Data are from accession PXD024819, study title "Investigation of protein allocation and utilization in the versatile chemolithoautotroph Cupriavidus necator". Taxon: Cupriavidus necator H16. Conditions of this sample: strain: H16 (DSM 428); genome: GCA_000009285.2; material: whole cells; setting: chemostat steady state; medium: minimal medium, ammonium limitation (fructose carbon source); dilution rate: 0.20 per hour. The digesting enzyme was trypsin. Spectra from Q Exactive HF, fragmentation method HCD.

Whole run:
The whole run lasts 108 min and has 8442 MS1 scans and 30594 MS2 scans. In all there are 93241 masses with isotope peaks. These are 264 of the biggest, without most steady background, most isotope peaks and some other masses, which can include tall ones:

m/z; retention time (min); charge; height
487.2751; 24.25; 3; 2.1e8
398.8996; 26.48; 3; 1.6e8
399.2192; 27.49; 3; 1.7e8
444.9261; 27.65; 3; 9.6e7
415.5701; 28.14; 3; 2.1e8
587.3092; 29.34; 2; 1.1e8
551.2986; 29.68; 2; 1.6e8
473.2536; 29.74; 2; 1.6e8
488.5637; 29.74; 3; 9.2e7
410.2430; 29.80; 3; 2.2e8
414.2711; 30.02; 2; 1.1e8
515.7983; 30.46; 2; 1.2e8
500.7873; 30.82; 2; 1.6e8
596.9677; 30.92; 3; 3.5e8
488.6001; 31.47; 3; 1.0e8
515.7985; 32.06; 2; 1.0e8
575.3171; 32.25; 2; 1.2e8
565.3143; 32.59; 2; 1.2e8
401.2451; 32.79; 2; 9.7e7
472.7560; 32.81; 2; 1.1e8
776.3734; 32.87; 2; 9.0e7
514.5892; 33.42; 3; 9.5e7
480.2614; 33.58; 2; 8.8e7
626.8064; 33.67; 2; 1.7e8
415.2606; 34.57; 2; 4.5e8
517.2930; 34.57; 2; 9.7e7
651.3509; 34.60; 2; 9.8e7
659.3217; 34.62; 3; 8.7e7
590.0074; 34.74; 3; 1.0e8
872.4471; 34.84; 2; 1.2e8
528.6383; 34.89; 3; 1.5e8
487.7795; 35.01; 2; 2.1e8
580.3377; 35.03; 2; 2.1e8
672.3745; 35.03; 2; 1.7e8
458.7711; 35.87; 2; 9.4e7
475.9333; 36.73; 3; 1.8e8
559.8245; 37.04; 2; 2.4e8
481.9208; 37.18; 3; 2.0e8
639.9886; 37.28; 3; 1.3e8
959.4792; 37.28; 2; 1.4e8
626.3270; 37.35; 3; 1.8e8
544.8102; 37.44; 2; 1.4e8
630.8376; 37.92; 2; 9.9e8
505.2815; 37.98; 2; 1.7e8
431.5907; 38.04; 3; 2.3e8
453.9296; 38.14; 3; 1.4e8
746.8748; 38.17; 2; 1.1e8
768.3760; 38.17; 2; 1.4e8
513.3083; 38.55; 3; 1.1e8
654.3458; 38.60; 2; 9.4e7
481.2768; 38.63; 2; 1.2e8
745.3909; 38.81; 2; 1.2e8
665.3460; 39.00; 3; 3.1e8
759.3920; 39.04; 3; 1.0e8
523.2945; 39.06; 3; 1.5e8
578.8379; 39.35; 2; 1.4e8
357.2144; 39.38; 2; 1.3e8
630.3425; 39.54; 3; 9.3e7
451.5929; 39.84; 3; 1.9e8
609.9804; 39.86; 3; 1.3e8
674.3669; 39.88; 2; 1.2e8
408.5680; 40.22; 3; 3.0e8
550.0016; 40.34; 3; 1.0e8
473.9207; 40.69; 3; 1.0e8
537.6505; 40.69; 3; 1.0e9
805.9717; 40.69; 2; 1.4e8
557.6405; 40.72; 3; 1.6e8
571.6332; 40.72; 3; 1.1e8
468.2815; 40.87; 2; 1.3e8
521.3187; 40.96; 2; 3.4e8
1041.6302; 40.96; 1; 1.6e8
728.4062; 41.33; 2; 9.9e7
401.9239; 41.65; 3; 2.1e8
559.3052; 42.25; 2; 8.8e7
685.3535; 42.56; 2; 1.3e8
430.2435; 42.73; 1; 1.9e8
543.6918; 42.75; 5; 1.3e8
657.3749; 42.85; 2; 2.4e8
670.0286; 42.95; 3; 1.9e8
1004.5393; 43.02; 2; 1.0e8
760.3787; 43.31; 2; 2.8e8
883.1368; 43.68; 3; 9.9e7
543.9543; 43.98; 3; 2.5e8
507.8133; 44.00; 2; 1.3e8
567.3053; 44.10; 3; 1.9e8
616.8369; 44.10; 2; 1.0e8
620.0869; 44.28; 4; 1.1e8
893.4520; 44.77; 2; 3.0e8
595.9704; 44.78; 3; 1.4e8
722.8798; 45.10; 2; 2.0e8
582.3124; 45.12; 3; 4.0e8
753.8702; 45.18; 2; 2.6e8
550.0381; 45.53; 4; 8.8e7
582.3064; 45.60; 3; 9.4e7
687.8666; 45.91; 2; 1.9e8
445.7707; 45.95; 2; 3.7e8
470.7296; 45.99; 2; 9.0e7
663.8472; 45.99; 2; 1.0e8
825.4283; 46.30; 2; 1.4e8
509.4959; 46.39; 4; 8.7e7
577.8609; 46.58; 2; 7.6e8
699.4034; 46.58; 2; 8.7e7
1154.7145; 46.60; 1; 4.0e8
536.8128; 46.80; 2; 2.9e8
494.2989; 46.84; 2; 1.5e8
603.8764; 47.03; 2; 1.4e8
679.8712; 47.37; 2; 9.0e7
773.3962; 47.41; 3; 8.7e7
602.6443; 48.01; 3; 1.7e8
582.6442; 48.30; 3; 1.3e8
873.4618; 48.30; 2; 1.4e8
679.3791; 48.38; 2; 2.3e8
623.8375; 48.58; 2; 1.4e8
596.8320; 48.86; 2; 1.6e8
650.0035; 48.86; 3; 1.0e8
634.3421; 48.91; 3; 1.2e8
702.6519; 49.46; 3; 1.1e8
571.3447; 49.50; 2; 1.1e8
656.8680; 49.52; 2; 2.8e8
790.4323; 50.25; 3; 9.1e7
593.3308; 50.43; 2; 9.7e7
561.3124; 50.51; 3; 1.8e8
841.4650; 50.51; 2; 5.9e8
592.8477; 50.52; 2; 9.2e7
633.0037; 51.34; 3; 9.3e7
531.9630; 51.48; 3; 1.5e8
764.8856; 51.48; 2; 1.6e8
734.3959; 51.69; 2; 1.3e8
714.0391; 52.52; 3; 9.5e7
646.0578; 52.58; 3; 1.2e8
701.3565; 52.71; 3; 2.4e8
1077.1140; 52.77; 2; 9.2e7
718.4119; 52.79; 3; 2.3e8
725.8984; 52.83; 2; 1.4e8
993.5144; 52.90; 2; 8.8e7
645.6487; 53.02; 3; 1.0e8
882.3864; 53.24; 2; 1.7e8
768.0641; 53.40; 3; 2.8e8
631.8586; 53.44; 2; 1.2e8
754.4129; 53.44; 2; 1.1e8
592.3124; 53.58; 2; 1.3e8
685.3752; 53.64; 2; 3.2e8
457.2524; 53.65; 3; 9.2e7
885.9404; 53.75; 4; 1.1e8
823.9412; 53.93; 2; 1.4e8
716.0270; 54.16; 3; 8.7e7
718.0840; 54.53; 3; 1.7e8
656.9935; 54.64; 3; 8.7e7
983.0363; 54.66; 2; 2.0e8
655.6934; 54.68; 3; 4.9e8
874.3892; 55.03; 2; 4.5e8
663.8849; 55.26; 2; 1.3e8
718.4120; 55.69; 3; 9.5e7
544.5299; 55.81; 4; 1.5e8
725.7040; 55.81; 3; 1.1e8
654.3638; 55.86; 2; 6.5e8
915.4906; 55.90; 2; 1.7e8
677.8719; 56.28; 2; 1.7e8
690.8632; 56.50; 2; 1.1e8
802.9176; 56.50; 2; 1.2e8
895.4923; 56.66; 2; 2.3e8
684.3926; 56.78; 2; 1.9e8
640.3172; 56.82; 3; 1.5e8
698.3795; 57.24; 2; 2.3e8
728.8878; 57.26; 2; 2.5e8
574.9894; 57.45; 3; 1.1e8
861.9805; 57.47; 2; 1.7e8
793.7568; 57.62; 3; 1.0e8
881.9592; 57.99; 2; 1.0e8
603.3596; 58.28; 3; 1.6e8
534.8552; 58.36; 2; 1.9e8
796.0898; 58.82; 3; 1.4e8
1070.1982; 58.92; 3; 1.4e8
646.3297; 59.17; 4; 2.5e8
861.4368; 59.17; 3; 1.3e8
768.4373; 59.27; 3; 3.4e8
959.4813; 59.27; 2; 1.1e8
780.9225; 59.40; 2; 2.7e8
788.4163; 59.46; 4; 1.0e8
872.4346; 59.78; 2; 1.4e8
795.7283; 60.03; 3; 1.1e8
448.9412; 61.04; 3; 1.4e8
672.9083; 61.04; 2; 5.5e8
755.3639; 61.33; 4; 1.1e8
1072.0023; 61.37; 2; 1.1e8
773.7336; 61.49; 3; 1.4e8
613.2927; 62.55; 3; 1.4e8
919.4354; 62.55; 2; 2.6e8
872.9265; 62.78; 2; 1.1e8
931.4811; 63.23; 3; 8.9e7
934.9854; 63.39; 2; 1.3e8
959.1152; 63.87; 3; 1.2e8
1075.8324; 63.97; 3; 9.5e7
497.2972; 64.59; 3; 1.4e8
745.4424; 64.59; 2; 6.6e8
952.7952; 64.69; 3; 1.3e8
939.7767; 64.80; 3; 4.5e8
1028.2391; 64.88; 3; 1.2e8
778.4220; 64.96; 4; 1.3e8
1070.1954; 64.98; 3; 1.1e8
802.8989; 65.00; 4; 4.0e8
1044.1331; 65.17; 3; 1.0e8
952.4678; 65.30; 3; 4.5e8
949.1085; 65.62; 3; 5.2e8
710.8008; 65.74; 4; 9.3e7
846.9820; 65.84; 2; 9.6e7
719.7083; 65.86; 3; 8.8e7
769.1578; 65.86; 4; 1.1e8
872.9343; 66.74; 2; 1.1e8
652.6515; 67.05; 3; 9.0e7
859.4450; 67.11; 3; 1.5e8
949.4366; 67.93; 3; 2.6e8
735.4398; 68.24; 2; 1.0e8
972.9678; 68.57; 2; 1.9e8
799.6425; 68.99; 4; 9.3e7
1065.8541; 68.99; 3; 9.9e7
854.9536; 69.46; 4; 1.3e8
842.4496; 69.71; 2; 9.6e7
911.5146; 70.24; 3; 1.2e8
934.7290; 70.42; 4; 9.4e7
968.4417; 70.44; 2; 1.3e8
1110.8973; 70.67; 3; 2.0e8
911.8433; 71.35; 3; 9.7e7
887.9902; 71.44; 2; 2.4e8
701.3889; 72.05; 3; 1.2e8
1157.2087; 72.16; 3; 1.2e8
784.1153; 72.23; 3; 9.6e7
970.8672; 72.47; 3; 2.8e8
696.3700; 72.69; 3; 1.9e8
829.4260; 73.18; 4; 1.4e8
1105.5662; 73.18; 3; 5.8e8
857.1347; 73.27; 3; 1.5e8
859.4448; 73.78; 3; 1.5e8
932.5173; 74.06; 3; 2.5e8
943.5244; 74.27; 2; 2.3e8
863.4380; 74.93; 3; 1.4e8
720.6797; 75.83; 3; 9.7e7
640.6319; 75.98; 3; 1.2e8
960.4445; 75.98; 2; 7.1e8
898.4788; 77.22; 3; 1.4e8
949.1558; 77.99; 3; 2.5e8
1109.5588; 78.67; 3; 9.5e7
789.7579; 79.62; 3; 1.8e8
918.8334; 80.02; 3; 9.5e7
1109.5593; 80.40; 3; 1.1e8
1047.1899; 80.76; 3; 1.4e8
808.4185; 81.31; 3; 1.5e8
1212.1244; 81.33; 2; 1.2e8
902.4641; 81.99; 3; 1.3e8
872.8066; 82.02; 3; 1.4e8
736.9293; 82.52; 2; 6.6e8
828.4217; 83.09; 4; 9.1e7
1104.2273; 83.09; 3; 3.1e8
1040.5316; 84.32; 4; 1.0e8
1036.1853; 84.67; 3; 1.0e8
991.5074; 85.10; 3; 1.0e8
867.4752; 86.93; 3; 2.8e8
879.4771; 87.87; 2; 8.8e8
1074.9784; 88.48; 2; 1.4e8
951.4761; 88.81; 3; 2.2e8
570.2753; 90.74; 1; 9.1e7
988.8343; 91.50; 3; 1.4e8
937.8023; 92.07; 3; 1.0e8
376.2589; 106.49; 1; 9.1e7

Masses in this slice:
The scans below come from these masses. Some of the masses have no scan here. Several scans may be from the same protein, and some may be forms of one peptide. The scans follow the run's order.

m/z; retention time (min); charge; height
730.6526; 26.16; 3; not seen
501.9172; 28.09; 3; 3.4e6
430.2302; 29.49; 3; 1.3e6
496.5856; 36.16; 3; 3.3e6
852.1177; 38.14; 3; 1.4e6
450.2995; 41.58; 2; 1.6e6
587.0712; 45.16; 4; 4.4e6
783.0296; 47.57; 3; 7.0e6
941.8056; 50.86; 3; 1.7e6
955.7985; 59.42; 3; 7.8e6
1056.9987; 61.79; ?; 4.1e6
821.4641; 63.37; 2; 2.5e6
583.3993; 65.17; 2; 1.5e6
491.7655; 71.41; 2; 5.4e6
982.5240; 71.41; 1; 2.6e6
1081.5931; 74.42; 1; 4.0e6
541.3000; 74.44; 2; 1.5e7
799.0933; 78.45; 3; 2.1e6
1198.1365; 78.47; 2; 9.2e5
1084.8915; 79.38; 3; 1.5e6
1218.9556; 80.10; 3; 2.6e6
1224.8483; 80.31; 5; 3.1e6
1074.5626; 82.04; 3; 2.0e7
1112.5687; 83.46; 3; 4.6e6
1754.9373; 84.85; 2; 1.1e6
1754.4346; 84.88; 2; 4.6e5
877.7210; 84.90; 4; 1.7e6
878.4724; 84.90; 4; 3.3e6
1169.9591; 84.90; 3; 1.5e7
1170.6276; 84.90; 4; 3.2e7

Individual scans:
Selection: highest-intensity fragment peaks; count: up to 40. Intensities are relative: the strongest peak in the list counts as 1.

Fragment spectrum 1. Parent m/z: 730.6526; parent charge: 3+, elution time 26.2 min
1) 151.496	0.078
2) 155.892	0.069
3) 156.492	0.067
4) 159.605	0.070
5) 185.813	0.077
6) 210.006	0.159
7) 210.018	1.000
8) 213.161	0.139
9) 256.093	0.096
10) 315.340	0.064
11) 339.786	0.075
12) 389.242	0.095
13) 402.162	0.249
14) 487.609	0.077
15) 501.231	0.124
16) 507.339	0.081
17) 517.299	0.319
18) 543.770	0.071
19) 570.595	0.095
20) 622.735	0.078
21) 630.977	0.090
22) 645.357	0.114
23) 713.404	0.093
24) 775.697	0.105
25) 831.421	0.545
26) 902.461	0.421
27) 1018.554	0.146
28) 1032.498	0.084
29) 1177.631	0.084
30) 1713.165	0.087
Peptide: DSAQVGGEADNDEAGEQGAEIK
Estimated probability: 90%
Fragment ions: y3 389.242, y5 517.299, y6 645.357, y8 831.421, y9 902.461, b4 402.162, b5 501.231, b3-H2O 256.093

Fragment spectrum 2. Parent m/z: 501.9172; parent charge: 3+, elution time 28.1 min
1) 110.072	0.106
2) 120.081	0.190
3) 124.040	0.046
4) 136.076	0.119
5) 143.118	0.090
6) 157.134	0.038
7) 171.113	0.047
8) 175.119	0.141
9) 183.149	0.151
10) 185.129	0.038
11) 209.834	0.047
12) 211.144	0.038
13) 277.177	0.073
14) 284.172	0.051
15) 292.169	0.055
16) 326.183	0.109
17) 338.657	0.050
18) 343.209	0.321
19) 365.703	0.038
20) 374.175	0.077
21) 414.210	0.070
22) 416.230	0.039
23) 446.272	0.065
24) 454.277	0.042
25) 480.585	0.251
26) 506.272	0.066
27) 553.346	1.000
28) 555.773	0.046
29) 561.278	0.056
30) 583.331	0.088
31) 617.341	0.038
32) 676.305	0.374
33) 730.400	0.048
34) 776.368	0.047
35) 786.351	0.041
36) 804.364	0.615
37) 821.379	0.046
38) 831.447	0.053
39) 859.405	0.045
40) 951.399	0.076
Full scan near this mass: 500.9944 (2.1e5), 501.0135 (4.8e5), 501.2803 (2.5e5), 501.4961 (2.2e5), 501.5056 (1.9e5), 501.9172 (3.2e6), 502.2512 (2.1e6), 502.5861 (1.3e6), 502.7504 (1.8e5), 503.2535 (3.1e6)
Peptide: RDAAFDAGM[+15.9949]PIPAR
Estimated probability: 99%
Fragment ions: y1 175.119, y3 343.209, y5 553.346, y5^2+ 277.177, b4 414.210, b5 561.278, b6 676.305, b6^2+ 338.657, b7^2+ 374.175, b8 804.364, b9 951.399, y3-NH3 326.183, b8-H2O 786.351, a8 776.368, p-CH4SO^3+ 480.585, int PI-CO 183.149, int PI 211.144, Imm-F 120.081
Apparently also in the isolation window: GLTFHSALR, charge 2, m/z 501.28; its peaks: b2 171.113, y4 446.272, y5 583.331, y6 730.400, y7 831.447

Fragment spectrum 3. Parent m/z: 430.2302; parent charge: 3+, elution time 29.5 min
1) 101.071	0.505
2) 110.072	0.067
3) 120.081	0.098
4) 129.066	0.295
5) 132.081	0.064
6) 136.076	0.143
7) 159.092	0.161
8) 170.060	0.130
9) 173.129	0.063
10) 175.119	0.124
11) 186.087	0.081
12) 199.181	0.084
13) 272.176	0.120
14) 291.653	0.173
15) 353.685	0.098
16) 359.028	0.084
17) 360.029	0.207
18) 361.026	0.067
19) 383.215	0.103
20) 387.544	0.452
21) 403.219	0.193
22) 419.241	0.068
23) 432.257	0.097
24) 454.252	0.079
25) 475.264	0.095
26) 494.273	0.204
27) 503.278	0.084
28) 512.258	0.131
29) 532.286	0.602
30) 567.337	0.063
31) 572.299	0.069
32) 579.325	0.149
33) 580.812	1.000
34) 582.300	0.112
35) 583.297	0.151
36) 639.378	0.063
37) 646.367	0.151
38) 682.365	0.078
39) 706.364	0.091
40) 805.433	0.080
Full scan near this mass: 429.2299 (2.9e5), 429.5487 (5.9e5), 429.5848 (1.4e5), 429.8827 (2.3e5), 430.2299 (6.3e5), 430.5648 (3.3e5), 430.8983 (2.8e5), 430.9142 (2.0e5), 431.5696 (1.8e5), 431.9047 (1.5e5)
Peptide: GAPNRVDFSIRG
Estimated probability: 90%
Fragment ions: y4 432.257, y5 579.325, y8^2+ 475.264, y9^2+ 532.286, y10^2+ 580.812, y10^3+ 387.544, b2 129.066, y10-NH3^2+ 572.299, a2 101.071, int PNRVD 582.300, Imm-F 120.081
Apparently also in the isolation window: WIASM[+15.9949]VAEAHR, charge 3, m/z 429.55; its peaks: y1 175.119, y3 383.215, y4 512.258, y5 583.297, y6 682.365

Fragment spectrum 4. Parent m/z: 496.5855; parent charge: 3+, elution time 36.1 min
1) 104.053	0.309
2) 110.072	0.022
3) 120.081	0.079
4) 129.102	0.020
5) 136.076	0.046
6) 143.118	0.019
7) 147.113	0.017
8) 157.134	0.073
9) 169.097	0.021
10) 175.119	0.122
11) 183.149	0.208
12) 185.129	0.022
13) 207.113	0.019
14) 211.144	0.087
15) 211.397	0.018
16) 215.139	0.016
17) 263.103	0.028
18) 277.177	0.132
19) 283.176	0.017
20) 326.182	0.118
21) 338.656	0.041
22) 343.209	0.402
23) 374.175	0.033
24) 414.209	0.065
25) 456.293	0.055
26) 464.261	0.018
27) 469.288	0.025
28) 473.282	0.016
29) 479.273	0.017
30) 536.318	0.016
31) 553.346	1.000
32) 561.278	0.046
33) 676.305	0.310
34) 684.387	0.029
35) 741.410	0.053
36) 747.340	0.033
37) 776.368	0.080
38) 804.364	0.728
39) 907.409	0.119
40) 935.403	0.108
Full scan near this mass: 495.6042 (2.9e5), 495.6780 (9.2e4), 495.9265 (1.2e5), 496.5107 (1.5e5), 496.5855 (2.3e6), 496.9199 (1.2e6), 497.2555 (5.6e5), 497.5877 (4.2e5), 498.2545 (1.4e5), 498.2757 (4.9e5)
Compared with scan 2, this peptide measures about 16.00 Da lighter. Recurring here: that scan's b6, b6^2+, b7^2+, b8, y1, y3, y5 and y5^2+. Shifted by that mass: that scan's b9 to 935.403.
Peptide: RDAAFDAGMPIPAR
Estimated probability: 99%
Fragment ions: y1 175.119, y3 343.209, y4 456.293, y5 553.346, y5^2+ 277.177, y6 684.387, y7 741.410, b4 414.209, b5 561.278, b6 676.305, b6^2+ 338.656, b7 747.340, b7^2+ 374.175, b8 804.364, b9 935.403, y3-NH3 326.182, y5-NH3 536.318, a8 776.368, a9 907.409, int PA 169.097, int PI-CO 183.149, int PI 211.144, int FD 263.103, Imm-M 104.053, Imm-F 120.081

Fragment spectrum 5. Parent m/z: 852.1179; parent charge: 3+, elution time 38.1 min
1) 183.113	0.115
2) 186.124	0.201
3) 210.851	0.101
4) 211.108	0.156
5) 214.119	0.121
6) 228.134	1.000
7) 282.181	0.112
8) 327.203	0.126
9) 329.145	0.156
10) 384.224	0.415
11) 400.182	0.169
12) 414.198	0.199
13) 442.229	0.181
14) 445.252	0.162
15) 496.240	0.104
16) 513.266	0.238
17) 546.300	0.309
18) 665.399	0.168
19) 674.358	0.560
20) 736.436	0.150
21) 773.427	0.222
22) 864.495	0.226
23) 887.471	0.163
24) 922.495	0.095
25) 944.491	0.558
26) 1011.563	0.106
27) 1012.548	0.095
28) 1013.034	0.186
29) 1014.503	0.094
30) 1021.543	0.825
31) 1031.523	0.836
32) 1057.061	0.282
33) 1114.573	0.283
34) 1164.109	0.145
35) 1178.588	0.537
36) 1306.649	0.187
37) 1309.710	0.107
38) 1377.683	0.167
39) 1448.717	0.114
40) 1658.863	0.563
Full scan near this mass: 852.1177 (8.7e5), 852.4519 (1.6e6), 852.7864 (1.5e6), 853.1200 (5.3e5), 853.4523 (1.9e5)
Peptide: LNVDAPTGKPIAAQFSGNVQTGNVR
Estimated probability: 99%
Fragment ions: y4 445.252, y5 546.300, y6 674.358, y7 773.427, y8 887.471, y9 944.491, y10 1031.523, y11 1178.588, y12 1306.649, y13 1377.683, y14 1448.717, y16 1658.863, y18^2+ 922.495, y20^2+ 1021.543, y21^2+ 1057.061, y22^2+ 1114.573, y23^2+ 1164.109, b2 228.134, b3 327.203, b4 442.229, b5 513.266, y10-NH3 1014.503, y20-NH3^2+ 1013.034, b2-NH3 211.108, b5-NH3 496.240, int GK 186.124, int NV 214.119, int PIA 282.181, int NVD 329.145, int PTGK 384.224, int NVDA 400.182

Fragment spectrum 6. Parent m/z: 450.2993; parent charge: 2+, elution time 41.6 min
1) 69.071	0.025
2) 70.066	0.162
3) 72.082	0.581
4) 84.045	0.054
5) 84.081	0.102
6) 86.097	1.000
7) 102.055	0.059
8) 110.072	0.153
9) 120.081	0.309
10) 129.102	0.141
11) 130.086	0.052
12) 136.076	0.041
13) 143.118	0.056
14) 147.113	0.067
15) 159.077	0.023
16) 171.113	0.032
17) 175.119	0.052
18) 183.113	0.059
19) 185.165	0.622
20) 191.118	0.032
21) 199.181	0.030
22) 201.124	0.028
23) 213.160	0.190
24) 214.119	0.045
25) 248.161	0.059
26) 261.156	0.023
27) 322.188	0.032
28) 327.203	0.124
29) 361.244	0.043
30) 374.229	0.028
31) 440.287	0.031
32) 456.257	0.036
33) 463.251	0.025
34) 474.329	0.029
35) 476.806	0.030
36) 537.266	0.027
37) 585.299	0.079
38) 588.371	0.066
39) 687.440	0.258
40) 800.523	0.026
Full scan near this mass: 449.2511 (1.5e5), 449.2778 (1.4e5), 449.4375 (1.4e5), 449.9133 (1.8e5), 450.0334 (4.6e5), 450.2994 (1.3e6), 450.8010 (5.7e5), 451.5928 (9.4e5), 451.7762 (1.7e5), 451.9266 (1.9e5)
Peptide: VIVNLLTK
Estimated probability: 99%
Fragment ions: y1 147.113, y2 248.161, y3 361.244, y4 474.329, y5 588.371, y6 687.440, y7 800.523, b2 213.160, y1-H2O 129.102, y1-NH3 130.086, a2 185.165, int VN 214.119, int IVN 327.203, int IVNL 440.287, Imm-V 72.082, Imm-K-NH3 84.081, Imm-L/I 86.097

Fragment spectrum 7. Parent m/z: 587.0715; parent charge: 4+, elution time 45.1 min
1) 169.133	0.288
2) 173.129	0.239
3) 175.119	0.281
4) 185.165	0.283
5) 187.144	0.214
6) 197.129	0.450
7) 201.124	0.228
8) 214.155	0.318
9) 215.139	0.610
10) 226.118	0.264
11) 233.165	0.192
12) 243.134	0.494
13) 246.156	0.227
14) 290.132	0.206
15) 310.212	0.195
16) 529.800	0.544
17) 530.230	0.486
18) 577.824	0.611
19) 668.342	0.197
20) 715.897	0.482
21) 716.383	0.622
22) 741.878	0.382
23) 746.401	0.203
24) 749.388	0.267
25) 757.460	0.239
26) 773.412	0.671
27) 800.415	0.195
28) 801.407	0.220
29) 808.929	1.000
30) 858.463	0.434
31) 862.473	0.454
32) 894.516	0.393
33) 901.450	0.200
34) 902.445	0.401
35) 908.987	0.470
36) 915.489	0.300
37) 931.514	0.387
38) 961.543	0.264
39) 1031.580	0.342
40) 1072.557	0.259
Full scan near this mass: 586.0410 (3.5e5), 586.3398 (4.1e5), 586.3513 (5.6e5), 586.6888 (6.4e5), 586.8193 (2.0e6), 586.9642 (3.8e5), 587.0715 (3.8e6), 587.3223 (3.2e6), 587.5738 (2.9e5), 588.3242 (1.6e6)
Peptide: IEATLTVADGQTLHHAGDLLLR isolated at M+1
Estimated probability: 90%
Fragment ions: y1 175.119, y7 757.460, y8 894.516, y9 1031.580, y13^2+ 715.897, y14^2+ 773.412, y15^2+ 808.929, y16^2+ 858.463, y17^2+ 908.987, b2 243.134, y15-NH3^2+ 800.415, a2 215.139

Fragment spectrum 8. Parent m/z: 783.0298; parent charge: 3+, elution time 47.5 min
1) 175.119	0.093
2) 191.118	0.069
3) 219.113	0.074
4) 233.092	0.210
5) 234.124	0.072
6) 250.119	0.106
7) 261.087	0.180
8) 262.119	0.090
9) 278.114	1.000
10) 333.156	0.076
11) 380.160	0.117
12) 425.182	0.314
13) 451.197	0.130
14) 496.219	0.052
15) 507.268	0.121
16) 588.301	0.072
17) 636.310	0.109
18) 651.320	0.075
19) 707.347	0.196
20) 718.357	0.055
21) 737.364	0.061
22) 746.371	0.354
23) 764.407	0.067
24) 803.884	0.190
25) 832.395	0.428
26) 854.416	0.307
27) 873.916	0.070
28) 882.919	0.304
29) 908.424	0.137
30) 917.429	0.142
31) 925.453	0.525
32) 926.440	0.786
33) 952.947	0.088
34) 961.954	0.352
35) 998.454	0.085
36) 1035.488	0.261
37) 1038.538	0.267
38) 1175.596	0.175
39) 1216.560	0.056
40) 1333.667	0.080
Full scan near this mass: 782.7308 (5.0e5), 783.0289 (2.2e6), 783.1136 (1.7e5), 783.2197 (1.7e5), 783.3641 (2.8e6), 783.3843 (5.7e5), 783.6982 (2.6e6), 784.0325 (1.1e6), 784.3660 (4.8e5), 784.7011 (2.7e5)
Peptide: YNFASTGN[+0.9840]GTGTHLAFAEFNAR
Estimated probability: 98%
Fragment ions: y1 175.119, y4 507.268, y5 636.310, y6 707.347, y7 854.416, y8 925.453, y9 1038.538, y10 1175.596, y10^2+ 588.301, y12 1333.667, y14^2+ 746.371, y15^2+ 803.884, y16^2+ 832.395, y17^2+ 882.919, y18^2+ 926.440, y19^2+ 961.954, y20^2+ 1035.488, b2 278.114, b3 425.182, b4 496.219, y8-NH3 908.424, y14-H2O^2+ 737.364, y17-H2O^2+ 873.916, y18-H2O^2+ 917.429, y19-H2O^2+ 952.947, b2-NH3 261.087, a2 250.119, int FA-CO 191.118, int FA 219.113, int NF-CO 234.124, int NF 262.119, int NFA 333.156

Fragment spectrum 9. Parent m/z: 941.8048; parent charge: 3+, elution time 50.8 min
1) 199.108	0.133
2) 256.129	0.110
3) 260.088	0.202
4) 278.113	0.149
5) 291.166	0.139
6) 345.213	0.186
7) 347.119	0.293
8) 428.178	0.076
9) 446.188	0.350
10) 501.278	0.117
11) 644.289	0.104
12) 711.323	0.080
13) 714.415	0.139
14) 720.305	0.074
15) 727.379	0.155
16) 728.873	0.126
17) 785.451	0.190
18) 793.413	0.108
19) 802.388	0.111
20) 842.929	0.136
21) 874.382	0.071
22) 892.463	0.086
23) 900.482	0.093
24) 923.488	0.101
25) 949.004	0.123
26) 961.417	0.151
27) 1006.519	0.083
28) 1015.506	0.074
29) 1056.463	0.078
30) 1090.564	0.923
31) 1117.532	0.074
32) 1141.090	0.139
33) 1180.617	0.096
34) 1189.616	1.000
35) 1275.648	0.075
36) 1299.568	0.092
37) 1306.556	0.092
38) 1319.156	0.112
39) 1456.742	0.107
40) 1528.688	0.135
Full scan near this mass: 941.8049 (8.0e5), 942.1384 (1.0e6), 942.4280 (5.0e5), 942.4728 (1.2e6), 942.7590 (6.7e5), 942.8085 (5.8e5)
Peptide: VSSGDPTPADLVLDGRIDDDAPVNISGK
Estimated probability: 99%
Fragment ions: y3 291.166, y7 714.415, y8 785.451, y9 900.482, y10 1015.506, y14 1456.742, y14^2+ 728.873, y16^2+ 842.929, y17^2+ 892.463, y18^2+ 949.004, y19^2+ 1006.519, y21^2+ 1090.564, y22^2+ 1141.090, y23^2+ 1189.616, y25^2+ 1275.648, y26^2+ 1319.156, b5 446.188, b7 644.289, y23-H2O^2+ 1180.617, b3-H2O 256.129, b5-H2O 428.178, int PT 199.108, int SGD 260.088, int SSGD 347.119

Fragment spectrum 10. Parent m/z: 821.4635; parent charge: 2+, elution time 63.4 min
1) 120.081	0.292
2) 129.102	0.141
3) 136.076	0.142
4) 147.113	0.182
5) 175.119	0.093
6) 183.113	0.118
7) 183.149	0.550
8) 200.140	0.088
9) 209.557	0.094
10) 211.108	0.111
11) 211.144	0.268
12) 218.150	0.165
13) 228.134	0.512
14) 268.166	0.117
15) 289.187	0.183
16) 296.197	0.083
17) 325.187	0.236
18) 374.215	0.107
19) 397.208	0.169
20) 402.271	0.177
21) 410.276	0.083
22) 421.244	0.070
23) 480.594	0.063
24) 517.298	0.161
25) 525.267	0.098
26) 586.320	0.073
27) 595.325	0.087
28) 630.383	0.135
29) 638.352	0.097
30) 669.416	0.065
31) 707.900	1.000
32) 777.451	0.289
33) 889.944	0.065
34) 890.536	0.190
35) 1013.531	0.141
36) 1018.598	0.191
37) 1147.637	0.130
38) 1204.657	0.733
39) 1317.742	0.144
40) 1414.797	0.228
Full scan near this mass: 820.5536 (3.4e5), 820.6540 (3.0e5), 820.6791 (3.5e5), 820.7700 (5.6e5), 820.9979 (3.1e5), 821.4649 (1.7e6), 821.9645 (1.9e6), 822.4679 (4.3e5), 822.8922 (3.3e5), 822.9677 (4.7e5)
Peptide: LNPLGEQLFLDIAAK
Estimated probability: 99%
Fragment ions: y1 147.113, y2 218.150, y3 289.187, y4 402.271, y5 517.298, y6 630.383, y7 777.451, y8 890.536, y9 1018.598, y10 1147.637, y11 1204.657, y12 1317.742, y13 1414.797, y13^2+ 707.900, b2 228.134, b3 325.187, y1-H2O 129.102, b2-NH3 211.108, b4-NH3 421.244, a2 200.140, int PL-CO 183.149, int PL 211.144, int PLG 268.166, int PLGE 397.208, int PLGEQ 525.267, int PLGEQL 638.352, Imm-F 120.081

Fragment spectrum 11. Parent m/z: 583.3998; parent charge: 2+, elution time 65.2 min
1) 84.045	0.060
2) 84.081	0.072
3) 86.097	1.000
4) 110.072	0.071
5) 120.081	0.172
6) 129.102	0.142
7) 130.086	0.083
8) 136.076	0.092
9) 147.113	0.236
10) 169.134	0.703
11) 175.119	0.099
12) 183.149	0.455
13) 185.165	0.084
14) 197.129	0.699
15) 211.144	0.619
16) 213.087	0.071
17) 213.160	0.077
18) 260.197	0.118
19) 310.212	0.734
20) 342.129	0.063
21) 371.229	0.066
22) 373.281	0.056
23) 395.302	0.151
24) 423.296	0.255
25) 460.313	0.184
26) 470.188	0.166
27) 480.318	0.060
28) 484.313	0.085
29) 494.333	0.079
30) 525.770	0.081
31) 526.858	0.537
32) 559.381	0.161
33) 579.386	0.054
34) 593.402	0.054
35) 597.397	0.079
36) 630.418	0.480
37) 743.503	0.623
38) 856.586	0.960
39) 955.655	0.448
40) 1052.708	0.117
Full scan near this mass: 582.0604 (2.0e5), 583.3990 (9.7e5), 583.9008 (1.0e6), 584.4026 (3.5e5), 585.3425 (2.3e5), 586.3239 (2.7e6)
Peptide: LPVLLAVSLLK
Estimated probability: 99%
Fragment ions: y1 147.113, y2 260.197, y3 373.281, y4 460.313, y5 559.381, y6 630.418, y7 743.503, y8 856.586, y9 955.655, y10 1052.708, y10^2+ 526.858, b2 211.144, b3 310.212, b4 423.296, y1-H2O 129.102, y1-NH3 130.086, a2 183.149, a4 395.302, int PV-CO 169.134, int VL-CO 185.165, int PV 197.129, int VL 213.160, int LAVS 371.229, int PVLLA 494.333, int PVLLAV 593.402, Imm-K-NH3 84.081, Imm-L/I 86.097

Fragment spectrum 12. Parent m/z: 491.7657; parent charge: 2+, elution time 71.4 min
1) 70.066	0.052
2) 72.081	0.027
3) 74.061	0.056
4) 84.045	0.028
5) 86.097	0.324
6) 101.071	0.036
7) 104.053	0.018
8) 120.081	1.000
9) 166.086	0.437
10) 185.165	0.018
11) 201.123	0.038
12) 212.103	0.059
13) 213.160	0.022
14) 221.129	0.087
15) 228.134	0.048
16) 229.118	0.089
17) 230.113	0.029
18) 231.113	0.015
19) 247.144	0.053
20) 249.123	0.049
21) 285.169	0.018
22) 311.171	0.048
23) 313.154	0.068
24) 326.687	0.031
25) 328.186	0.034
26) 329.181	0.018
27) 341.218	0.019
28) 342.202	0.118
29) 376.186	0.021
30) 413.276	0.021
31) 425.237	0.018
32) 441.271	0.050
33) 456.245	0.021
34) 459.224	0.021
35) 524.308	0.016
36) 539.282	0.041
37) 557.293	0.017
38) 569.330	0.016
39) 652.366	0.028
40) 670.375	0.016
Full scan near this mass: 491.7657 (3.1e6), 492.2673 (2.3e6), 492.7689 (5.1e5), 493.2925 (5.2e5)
Peptide: IDIVQTFF
Estimated probability: 99%
Fragment ions: y1 166.086, y2 313.154, b2 229.118, b3 342.202, b4 441.271, b5 569.330, b6 670.375, b6-H2O 652.366, a2 201.123, a4 413.276, int IV-CO 185.165, int QT-H2O 212.103, int IV 213.160, int TF-CO 221.129, int VQ 228.134, int QT 230.113, int TF-H2O 231.113, int TF 249.123, int VQT-H2O 311.171, int DIV 328.186, int VQT 329.181, int IVQ 341.218, int DIVQ 456.245, Imm-V 72.081, Imm-T 74.061, Imm-Q-NH3 84.045, Imm-L/I 86.097, Imm-Q 101.071, Imm-F 120.081

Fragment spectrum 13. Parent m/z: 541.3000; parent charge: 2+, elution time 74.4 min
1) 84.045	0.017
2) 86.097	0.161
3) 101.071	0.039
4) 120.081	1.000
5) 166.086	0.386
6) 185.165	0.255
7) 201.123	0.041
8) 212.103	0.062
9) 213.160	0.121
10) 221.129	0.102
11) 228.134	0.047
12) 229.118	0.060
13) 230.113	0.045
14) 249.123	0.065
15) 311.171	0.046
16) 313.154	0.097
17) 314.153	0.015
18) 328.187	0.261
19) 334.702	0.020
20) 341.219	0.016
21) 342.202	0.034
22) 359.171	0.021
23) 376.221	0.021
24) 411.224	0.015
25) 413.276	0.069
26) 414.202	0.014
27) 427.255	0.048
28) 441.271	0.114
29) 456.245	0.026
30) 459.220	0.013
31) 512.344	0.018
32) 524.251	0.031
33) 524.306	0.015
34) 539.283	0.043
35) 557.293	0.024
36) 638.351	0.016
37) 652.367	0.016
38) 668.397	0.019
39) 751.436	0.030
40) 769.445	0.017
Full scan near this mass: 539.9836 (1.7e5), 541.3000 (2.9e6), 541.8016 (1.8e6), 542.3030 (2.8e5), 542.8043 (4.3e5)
Against scan 12, this peptide measures about 99.07 Da heavier. The peaks in common include that scan's y1 and y2. Shifted by that mass: that scan's b2 to 328.187 (b3 here), b3 to 441.271 (b4 here), b5 to 668.397 (b6 here), b6 to 769.445 (b7 here).
Peptide: VIDIVQTFF
Estimated probability: 99%
Fragment ions: y1 166.086, y2 313.154, y3 414.202, b2 213.160, b3 328.187, b4 441.271, b6 668.397, b7 769.445, y4-H2O 524.251, b7-H2O 751.436, a2 185.165, a4 413.276, int ID-CO 201.123, int QT-H2O 212.103, int TF-CO 221.129, int VQ 228.134, int ID 229.118, int QT 230.113, int TF 249.123, int IVQ 341.219, int IDI 342.202, int DIVQ 456.245, Imm-Q-NH3 84.045, Imm-L/I 86.097, Imm-Q 101.071, Imm-F 120.081

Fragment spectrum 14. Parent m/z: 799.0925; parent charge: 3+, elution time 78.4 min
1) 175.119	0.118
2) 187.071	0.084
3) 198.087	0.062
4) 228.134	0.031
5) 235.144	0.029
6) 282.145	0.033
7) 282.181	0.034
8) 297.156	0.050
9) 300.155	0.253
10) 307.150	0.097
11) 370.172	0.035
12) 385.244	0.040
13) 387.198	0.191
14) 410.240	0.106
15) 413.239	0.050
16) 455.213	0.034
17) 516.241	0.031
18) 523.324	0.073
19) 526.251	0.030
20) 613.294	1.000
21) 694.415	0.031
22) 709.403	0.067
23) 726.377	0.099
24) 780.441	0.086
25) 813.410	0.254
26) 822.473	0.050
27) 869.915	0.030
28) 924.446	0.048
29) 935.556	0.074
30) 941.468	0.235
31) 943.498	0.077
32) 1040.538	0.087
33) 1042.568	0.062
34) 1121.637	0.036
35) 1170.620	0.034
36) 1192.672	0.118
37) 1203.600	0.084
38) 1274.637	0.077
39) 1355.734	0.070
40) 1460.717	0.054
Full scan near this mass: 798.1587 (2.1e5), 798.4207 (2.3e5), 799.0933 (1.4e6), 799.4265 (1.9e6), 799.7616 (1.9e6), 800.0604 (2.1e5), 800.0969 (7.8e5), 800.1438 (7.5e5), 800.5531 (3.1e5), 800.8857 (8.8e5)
Peptide: EGLLPALQLWAYVQSIPEPDR
Estimated probability: 99%
Fragment ions: y1 175.119, y3 387.198, y4 516.241, y5 613.294, y5^2+ 307.150, y6 726.377, y7 813.410, y8 941.468, y9 1040.538, y10 1203.600, y11 1274.637, y12 1460.717, y16^2+ 943.498, b2 187.071, b3 300.155, b4 413.239, b7 694.415, b8 822.473, b9 935.556, b10 1121.637, b11 1192.672, b12 1355.734, y3-NH3 370.172, y8-NH3 924.446, b3-H2O 282.145, a4 385.244, int VQ 228.134, int LPA 282.181, int PALQ 410.240, int PALQL 523.324, int PALQLW 709.403

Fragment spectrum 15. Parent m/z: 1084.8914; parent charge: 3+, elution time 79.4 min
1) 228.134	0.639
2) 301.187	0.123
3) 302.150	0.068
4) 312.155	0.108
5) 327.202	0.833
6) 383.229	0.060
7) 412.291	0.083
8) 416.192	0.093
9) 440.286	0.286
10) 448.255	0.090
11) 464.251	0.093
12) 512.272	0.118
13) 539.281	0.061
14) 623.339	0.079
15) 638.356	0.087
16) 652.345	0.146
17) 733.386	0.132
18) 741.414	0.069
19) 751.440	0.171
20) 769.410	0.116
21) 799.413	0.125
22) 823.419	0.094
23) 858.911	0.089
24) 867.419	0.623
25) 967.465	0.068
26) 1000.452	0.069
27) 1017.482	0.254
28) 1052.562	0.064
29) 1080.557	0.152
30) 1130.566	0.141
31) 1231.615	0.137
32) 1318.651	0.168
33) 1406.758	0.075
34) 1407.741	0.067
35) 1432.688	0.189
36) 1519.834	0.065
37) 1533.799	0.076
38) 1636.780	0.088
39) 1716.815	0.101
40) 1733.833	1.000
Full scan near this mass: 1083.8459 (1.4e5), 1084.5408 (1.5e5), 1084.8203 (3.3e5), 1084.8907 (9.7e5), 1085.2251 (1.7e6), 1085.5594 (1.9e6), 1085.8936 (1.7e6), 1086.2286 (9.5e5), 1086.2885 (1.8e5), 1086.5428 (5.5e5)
Peptide: VQVIPDVPTIAESGLPGFNSTIW[+31.9898]FGFFGPK
Estimated probability: 90%
Fragment ions: y3 301.187, y4 448.255, y6 652.345, y7 799.413, y8 1017.482, y9 1130.566, y10 1231.615, y11 1318.651, y12 1432.688, y14 1636.780, y15 1733.833, y15^2+ 867.419, b2 228.134, b3 327.202, b4 440.286, b7 751.440, b14 1406.758, b15 1519.834, y8-NH3 1000.452, y15-NH3 1716.815, y15-NH3^2+ 858.911, a4 412.291, int PGF 302.150, int PDV 312.155, int PTIA 383.229, int PGFN 416.192, int PTIAE 512.272, int PDVPTI 623.339

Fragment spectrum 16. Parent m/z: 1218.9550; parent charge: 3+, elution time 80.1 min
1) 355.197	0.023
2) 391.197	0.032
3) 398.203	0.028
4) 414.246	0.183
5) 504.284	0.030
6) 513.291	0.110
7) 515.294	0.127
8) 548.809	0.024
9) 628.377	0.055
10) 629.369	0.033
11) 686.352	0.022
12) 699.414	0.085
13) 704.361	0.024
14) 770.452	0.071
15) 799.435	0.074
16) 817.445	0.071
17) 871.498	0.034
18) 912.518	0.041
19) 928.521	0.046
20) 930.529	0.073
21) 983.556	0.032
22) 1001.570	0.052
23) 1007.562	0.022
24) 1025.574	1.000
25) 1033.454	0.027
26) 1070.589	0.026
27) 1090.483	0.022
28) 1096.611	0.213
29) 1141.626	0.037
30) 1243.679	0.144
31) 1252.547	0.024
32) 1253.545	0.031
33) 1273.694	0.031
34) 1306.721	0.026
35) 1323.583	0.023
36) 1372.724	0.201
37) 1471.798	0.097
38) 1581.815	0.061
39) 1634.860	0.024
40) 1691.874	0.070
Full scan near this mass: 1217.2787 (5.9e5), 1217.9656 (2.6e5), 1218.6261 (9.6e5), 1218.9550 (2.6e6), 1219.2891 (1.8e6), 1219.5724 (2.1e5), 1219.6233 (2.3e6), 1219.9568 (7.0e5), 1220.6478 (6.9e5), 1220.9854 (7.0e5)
Peptide: AITSPFSLIASAFGGGGGEELGYVEFAPGTAALTPAAR isolated at M+1
Estimated probability: 99%
Fragment ions: y4 414.246, y5 515.294, y6 628.377, y7 699.414, y8 770.452, y9 871.498, y10 928.521, y11 1025.574, y11^2+ 513.291, y12 1096.611, y12^2+ 548.809, y13 1243.679, y14 1372.724, y15 1471.798, y16 1634.860, y17 1691.874, b7 704.361, b8 817.445, b9 930.529, b10 1001.570, y11-H2O 1007.562, y11-H2O^2+ 504.284, b4-H2O 355.197, b7-H2O 686.352, b8-H2O 799.435, b9-H2O 912.518, b10-H2O 983.556, b11-H2O 1070.589, b12-H2O 1141.626, int PGTAA 398.203, int PFSLIA 629.369

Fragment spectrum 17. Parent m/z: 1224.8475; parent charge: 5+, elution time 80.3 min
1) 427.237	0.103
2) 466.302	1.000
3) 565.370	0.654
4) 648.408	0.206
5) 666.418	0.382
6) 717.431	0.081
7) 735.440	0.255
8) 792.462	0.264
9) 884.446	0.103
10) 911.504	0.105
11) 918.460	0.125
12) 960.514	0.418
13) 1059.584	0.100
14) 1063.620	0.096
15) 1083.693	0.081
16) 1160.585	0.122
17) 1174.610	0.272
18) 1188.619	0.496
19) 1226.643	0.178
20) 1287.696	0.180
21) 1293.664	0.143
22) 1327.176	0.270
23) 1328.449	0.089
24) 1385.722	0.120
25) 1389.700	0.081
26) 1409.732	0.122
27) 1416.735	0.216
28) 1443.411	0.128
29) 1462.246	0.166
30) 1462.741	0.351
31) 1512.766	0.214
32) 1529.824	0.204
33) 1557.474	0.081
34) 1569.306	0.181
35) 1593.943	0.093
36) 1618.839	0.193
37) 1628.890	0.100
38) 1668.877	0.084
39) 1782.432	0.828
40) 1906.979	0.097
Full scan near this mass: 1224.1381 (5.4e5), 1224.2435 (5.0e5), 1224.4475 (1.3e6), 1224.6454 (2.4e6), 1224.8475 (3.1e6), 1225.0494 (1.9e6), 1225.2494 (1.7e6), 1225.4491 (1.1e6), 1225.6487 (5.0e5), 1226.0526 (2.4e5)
Peptide: no peptide assigned

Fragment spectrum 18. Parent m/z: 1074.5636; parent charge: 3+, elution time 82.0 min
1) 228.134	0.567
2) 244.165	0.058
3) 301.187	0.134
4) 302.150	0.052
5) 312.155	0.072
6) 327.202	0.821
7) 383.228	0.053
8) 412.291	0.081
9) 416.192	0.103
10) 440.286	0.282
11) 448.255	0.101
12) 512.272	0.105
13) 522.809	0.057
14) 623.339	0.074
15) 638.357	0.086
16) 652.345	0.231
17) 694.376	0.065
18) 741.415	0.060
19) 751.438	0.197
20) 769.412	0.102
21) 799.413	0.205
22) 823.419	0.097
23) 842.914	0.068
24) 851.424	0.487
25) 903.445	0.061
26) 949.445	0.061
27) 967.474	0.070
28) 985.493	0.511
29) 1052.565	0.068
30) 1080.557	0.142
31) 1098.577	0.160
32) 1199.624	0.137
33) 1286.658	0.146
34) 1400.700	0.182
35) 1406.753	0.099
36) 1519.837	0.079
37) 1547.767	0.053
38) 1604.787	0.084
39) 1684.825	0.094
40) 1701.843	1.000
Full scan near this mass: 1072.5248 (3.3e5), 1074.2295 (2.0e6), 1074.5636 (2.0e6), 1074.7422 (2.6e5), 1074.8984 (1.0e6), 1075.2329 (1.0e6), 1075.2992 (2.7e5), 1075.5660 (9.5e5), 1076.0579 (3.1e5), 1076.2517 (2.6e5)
Peptide: VQVIPDVPTIAESGLPGFNSTIWFGFFGPK isolated at M+1
Estimated probability: 99%
Fragment ions: y2 244.165, y3 301.187, y4 448.255, y6 652.345, y7 799.413, y8 985.493, y9 1098.577, y10 1199.624, y11 1286.658, y12 1400.700, y13 1547.767, y14 1604.787, y15 1701.843, y15^2+ 851.424, b2 228.134, b3 327.202, b4 440.286, b7 751.438, b14 1406.753, b15 1519.837, y15-NH3 1684.825, y15-NH3^2+ 842.914, a4 412.291, int PGF 302.150, int PDV 312.155, int PTIA 383.228, int PGFN 416.192, int PTIAE 512.272, int PDVPTI 623.339

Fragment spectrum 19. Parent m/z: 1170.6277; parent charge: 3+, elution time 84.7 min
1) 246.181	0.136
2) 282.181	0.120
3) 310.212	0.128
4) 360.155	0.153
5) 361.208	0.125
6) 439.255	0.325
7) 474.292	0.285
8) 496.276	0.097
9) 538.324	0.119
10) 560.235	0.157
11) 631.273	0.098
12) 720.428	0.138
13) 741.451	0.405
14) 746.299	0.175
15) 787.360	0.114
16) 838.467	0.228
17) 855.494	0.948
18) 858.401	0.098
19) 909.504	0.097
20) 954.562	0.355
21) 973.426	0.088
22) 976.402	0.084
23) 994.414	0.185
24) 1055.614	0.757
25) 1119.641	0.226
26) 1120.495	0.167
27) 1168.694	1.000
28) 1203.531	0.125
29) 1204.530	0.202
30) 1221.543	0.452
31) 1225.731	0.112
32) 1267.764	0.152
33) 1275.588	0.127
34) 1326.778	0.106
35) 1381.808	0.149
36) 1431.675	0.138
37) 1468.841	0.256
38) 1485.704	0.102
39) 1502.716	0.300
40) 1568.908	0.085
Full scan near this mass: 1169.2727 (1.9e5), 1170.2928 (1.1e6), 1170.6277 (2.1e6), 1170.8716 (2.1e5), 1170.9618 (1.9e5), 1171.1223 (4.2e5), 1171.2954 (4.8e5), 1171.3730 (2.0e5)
Peptide: NLPFDAEADFTPIAPLVEVSNVLTVNPAVLDVK isolated at M+2
Estimated probability: 99%
Fragment ions: y2 246.181, y3 361.208, y4 474.292, y7 741.451, y8 855.494, y9 954.562, y10 1055.614, y11 1168.694, y12 1267.764, y13 1381.808, y14 1468.841, b7 787.360, b8 858.401, b9 973.426, b10 1120.495, b11 1221.543, b13 1431.675, b14 1502.716, y8-NH3 838.467, b11-H2O 1203.531, int PIA 282.181, int PLV 310.212, int PFD 360.155, int PLVE 439.255, int PAVLD 496.276, int PLVEV 538.324, int PFDAE 560.235, int PFDAEA 631.273, b11-H2O 13C 1204.530

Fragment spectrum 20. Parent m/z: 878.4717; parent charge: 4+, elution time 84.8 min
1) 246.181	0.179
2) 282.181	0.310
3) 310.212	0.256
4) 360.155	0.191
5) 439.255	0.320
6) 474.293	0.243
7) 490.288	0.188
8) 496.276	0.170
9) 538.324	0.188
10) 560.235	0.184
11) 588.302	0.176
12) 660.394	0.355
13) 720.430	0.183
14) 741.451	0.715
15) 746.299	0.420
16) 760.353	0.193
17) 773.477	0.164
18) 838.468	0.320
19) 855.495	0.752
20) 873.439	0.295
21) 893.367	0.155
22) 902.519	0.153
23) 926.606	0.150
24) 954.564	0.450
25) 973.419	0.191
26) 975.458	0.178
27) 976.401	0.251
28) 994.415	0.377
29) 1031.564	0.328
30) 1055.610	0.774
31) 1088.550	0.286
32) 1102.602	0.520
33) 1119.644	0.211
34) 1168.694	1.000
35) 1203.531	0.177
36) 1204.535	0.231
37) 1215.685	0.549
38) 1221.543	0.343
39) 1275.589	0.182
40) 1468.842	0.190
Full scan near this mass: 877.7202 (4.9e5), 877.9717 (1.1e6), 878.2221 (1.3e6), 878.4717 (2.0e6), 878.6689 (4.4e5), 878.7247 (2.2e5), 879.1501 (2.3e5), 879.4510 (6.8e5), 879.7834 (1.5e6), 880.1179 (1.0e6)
Peptide: NLPFDAEADFTPIAPLVEVSNVLTVNPAVLDVK isolated at M+3
Estimated probability: 90%
Fragment ions: y2 246.181, y4 474.293, y7 741.451, y8 855.495, y9 954.564, y10 1055.610, y11 1168.694, y14 1468.842, b9 973.419, b11 1221.543, y8-NH3 838.468, b11-H2O 1203.531, int PIA 282.181, int PLV 310.212, int PFD 360.155, int PLVE 439.255, int PAVLD 496.276, int PLVEV 538.324, int PFDAE 560.235, b11-H2O 13C 1204.535

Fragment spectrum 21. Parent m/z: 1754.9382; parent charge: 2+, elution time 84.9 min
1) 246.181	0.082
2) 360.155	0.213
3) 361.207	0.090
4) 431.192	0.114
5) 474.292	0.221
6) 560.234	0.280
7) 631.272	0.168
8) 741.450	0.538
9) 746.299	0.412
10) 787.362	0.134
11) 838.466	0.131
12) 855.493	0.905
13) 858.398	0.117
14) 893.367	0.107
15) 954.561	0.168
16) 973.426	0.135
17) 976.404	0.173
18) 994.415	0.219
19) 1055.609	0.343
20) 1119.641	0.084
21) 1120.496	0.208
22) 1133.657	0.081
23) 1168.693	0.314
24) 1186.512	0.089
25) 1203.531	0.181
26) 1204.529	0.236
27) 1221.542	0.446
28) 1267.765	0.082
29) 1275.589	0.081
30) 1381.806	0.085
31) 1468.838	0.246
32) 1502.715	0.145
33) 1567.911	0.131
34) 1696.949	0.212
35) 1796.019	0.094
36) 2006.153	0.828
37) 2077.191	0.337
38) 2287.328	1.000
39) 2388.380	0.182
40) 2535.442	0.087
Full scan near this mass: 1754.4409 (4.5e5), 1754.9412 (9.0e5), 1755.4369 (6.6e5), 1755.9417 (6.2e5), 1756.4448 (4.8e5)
Peptide: NLPFDAEADFTPIAPLVEVSNVLTVNPAVLDVK isolated at M+1
Estimated probability: 99%
Fragment ions: y2 246.181, y3 361.207, y4 474.292, y7 741.450, y8 855.493, y9 954.561, y10 1055.609, y11 1168.693, y12 1267.765, y13 1381.806, y14 1468.838, y15 1567.911, y16 1696.949, y17 1796.019, y19 2006.153, y20 2077.191, y22 2287.328, y23 2388.380, y24 2535.442, b7 787.362, b8 858.398, b9 973.426, b10 1120.496, b11 1221.542, b14 1502.715, y8-NH3 838.466, b11-H2O 1203.531, int PFD 360.155, int PFDA 431.192, int PFDAE 560.234, int PFDAEA 631.272, b11-H2O 13C 1204.529

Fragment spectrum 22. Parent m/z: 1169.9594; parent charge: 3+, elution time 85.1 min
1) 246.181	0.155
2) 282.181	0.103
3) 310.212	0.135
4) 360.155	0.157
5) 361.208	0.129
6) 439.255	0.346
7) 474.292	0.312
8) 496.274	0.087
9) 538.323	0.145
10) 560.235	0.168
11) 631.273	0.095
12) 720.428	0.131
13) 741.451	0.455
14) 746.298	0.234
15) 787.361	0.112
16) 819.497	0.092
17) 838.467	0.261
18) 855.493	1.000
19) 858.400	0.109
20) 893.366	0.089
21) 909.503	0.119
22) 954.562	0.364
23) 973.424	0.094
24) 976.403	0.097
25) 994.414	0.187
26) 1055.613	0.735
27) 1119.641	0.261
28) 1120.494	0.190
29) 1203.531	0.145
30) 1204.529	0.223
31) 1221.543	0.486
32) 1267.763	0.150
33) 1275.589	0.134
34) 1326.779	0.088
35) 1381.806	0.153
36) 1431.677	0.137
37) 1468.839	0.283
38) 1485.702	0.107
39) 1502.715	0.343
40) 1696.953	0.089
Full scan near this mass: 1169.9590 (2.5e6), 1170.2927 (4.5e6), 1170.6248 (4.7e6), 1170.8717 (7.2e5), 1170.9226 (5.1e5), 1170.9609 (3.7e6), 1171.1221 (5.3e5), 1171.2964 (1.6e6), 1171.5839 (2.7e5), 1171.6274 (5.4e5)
Peptide: NLPFDAEADFTPIAPLVEVSNVLTVNPAVLDVK
Estimated probability: 99%
Fragment ions: y2 246.181, y3 361.208, y4 474.292, y7 741.451, y8 855.493, y9 954.562, y10 1055.613, y12 1267.763, y13 1381.806, y14 1468.839, y16 1696.953, b7 787.361, b8 858.400, b9 973.424, b10 1120.494, b11 1221.543, b13 1431.677, b14 1502.715, y8-NH3 838.467, b11-H2O 1203.531, b14-NH3 1485.702, int PIA 282.181, int PLV 310.212, int PFD 360.155, int PLVE 439.255, int PAVLD 496.274, int PLVEV 538.323, int PFDAE 560.235, int PFDAEA 631.273

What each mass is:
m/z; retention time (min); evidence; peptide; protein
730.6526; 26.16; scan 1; DSAQVGGEADNDEAGEQGAEIK; Conserved hypothetical membrane protein (Q0JZH1)
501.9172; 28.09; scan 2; RDAAFDAGM[+15.9949]PIPAR; Amino acid aldolase or racemase (Q0K1X3)
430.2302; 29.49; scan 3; GAPNRVDFSIRG; Conserved hypothetical membrane protein (Q0JZH1)
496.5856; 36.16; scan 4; RDAAFDAGMPIPAR; Amino acid aldolase or racemase (Q0K1X3)
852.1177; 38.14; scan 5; LNVDAPTGKPIAAQFSGNVQTGNVR; Conserved hypothetical membrane protein (Q0JZH1)
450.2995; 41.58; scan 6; VIVNLLTK; Conserved hypothetical membrane protein (Q0JZH1)
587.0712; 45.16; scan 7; IEATLTVADGQTLHHAGDLLLR isolated at M+1; Conserved hypothetical membrane protein (Q0JZH1)
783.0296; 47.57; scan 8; YNFASTGN[+0.9840]GTGTHLAFAEFNAR; Probable extra-cytoplasmic solute receptor (Q0KE59)
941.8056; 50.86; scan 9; VSSGDPTPADLVLDGRIDDDAPVNISGK; Conserved hypothetical membrane protein (Q0JZH1)
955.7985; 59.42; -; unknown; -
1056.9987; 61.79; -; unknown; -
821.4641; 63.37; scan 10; LNPLGEQLFLDIAAK; Conserved hypothetical membrane protein (Q0JZH1)
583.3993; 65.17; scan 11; LPVLLAVSLLK; Conserved hypothetical membrane protein (Q0JZH1)
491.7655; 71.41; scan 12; IDIVQTFF; Amino acid aldolase or racemase (Q0K1X3)
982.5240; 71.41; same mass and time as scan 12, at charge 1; IDIVQTFF; Amino acid aldolase or racemase (Q0K1X3)
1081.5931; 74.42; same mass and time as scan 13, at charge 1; VIDIVQTFF; Amino acid aldolase or racemase (Q0K1X3)
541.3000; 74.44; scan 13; VIDIVQTFF; Amino acid aldolase or racemase (Q0K1X3)
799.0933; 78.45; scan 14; EGLLPALQLWAYVQSIPEPDR; Amino acid aldolase or racemase (Q0K1X3)
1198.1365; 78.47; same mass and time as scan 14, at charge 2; EGLLPALQLWAYVQSIPEPDR; Amino acid aldolase or racemase (Q0K1X3)
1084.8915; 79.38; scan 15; VQVIPDVPTIAESGLPGFNSTIW[+31.9898]FGFFGPK; Probable extra-cytoplasmic solute receptor (Q0KE59)
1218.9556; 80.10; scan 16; AITSPFSLIASAFGGGGGEELGYVEFAPGTAALTPAAR isolated at M+1; Conserved hypothetical membrane protein (Q0JZH1)
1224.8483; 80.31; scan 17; unknown; -
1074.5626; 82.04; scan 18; VQVIPDVPTIAESGLPGFNSTIWFGFFGPK isolated at M+1; Probable extra-cytoplasmic solute receptor (Q0KE59)
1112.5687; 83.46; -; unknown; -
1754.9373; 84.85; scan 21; NLPFDAEADFTPIAPLVEVSNVLTVNPAVLDVK isolated at M+1; Probable extra-cytoplasmic solute receptor (Q0KE59)
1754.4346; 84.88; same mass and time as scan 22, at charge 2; NLPFDAEADFTPIAPLVEVSNVLTVNPAVLDVK; Probable extra-cytoplasmic solute receptor (Q0KE59)
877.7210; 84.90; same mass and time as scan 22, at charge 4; NLPFDAEADFTPIAPLVEVSNVLTVNPAVLDVK; Probable extra-cytoplasmic solute receptor (Q0KE59)
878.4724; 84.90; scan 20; NLPFDAEADFTPIAPLVEVSNVLTVNPAVLDVK isolated at M+3; Probable extra-cytoplasmic solute receptor (Q0KE59)
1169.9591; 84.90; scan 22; NLPFDAEADFTPIAPLVEVSNVLTVNPAVLDVK; Probable extra-cytoplasmic solute receptor (Q0KE59)
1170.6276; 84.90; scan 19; NLPFDAEADFTPIAPLVEVSNVLTVNPAVLDVK isolated at M+2; Probable extra-cytoplasmic solute receptor (Q0KE59)

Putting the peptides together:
- Scans 1, 3, 5, 6, 7, 9, 10, 11 and 16: 9 peptides of Conserved hypothetical membrane protein (H16_B2071, Q0JZH1). These scans cover residues 452-473, 787-811, 960-1002, 1066-1076, 1106-1151, 1203-1224 and 1318-1329 of its 1329 residues.
- Scans 2, 4, 12, 13 and 14: 4 peptides of Amino acid aldolase or racemase (H16_B1211, Q0K1X3). These scans cover residues 305-325, 333-346 and 414-422 of its 422 residues.
- Scans 8, 15, 18, 19, 20, 21 and 22: 3 peptides of Probable extra-cytoplasmic solute receptor (H16_A0563, Q0KE59). These scans cover residues 121-153, 169-190 and 245-274 of its 339 residues.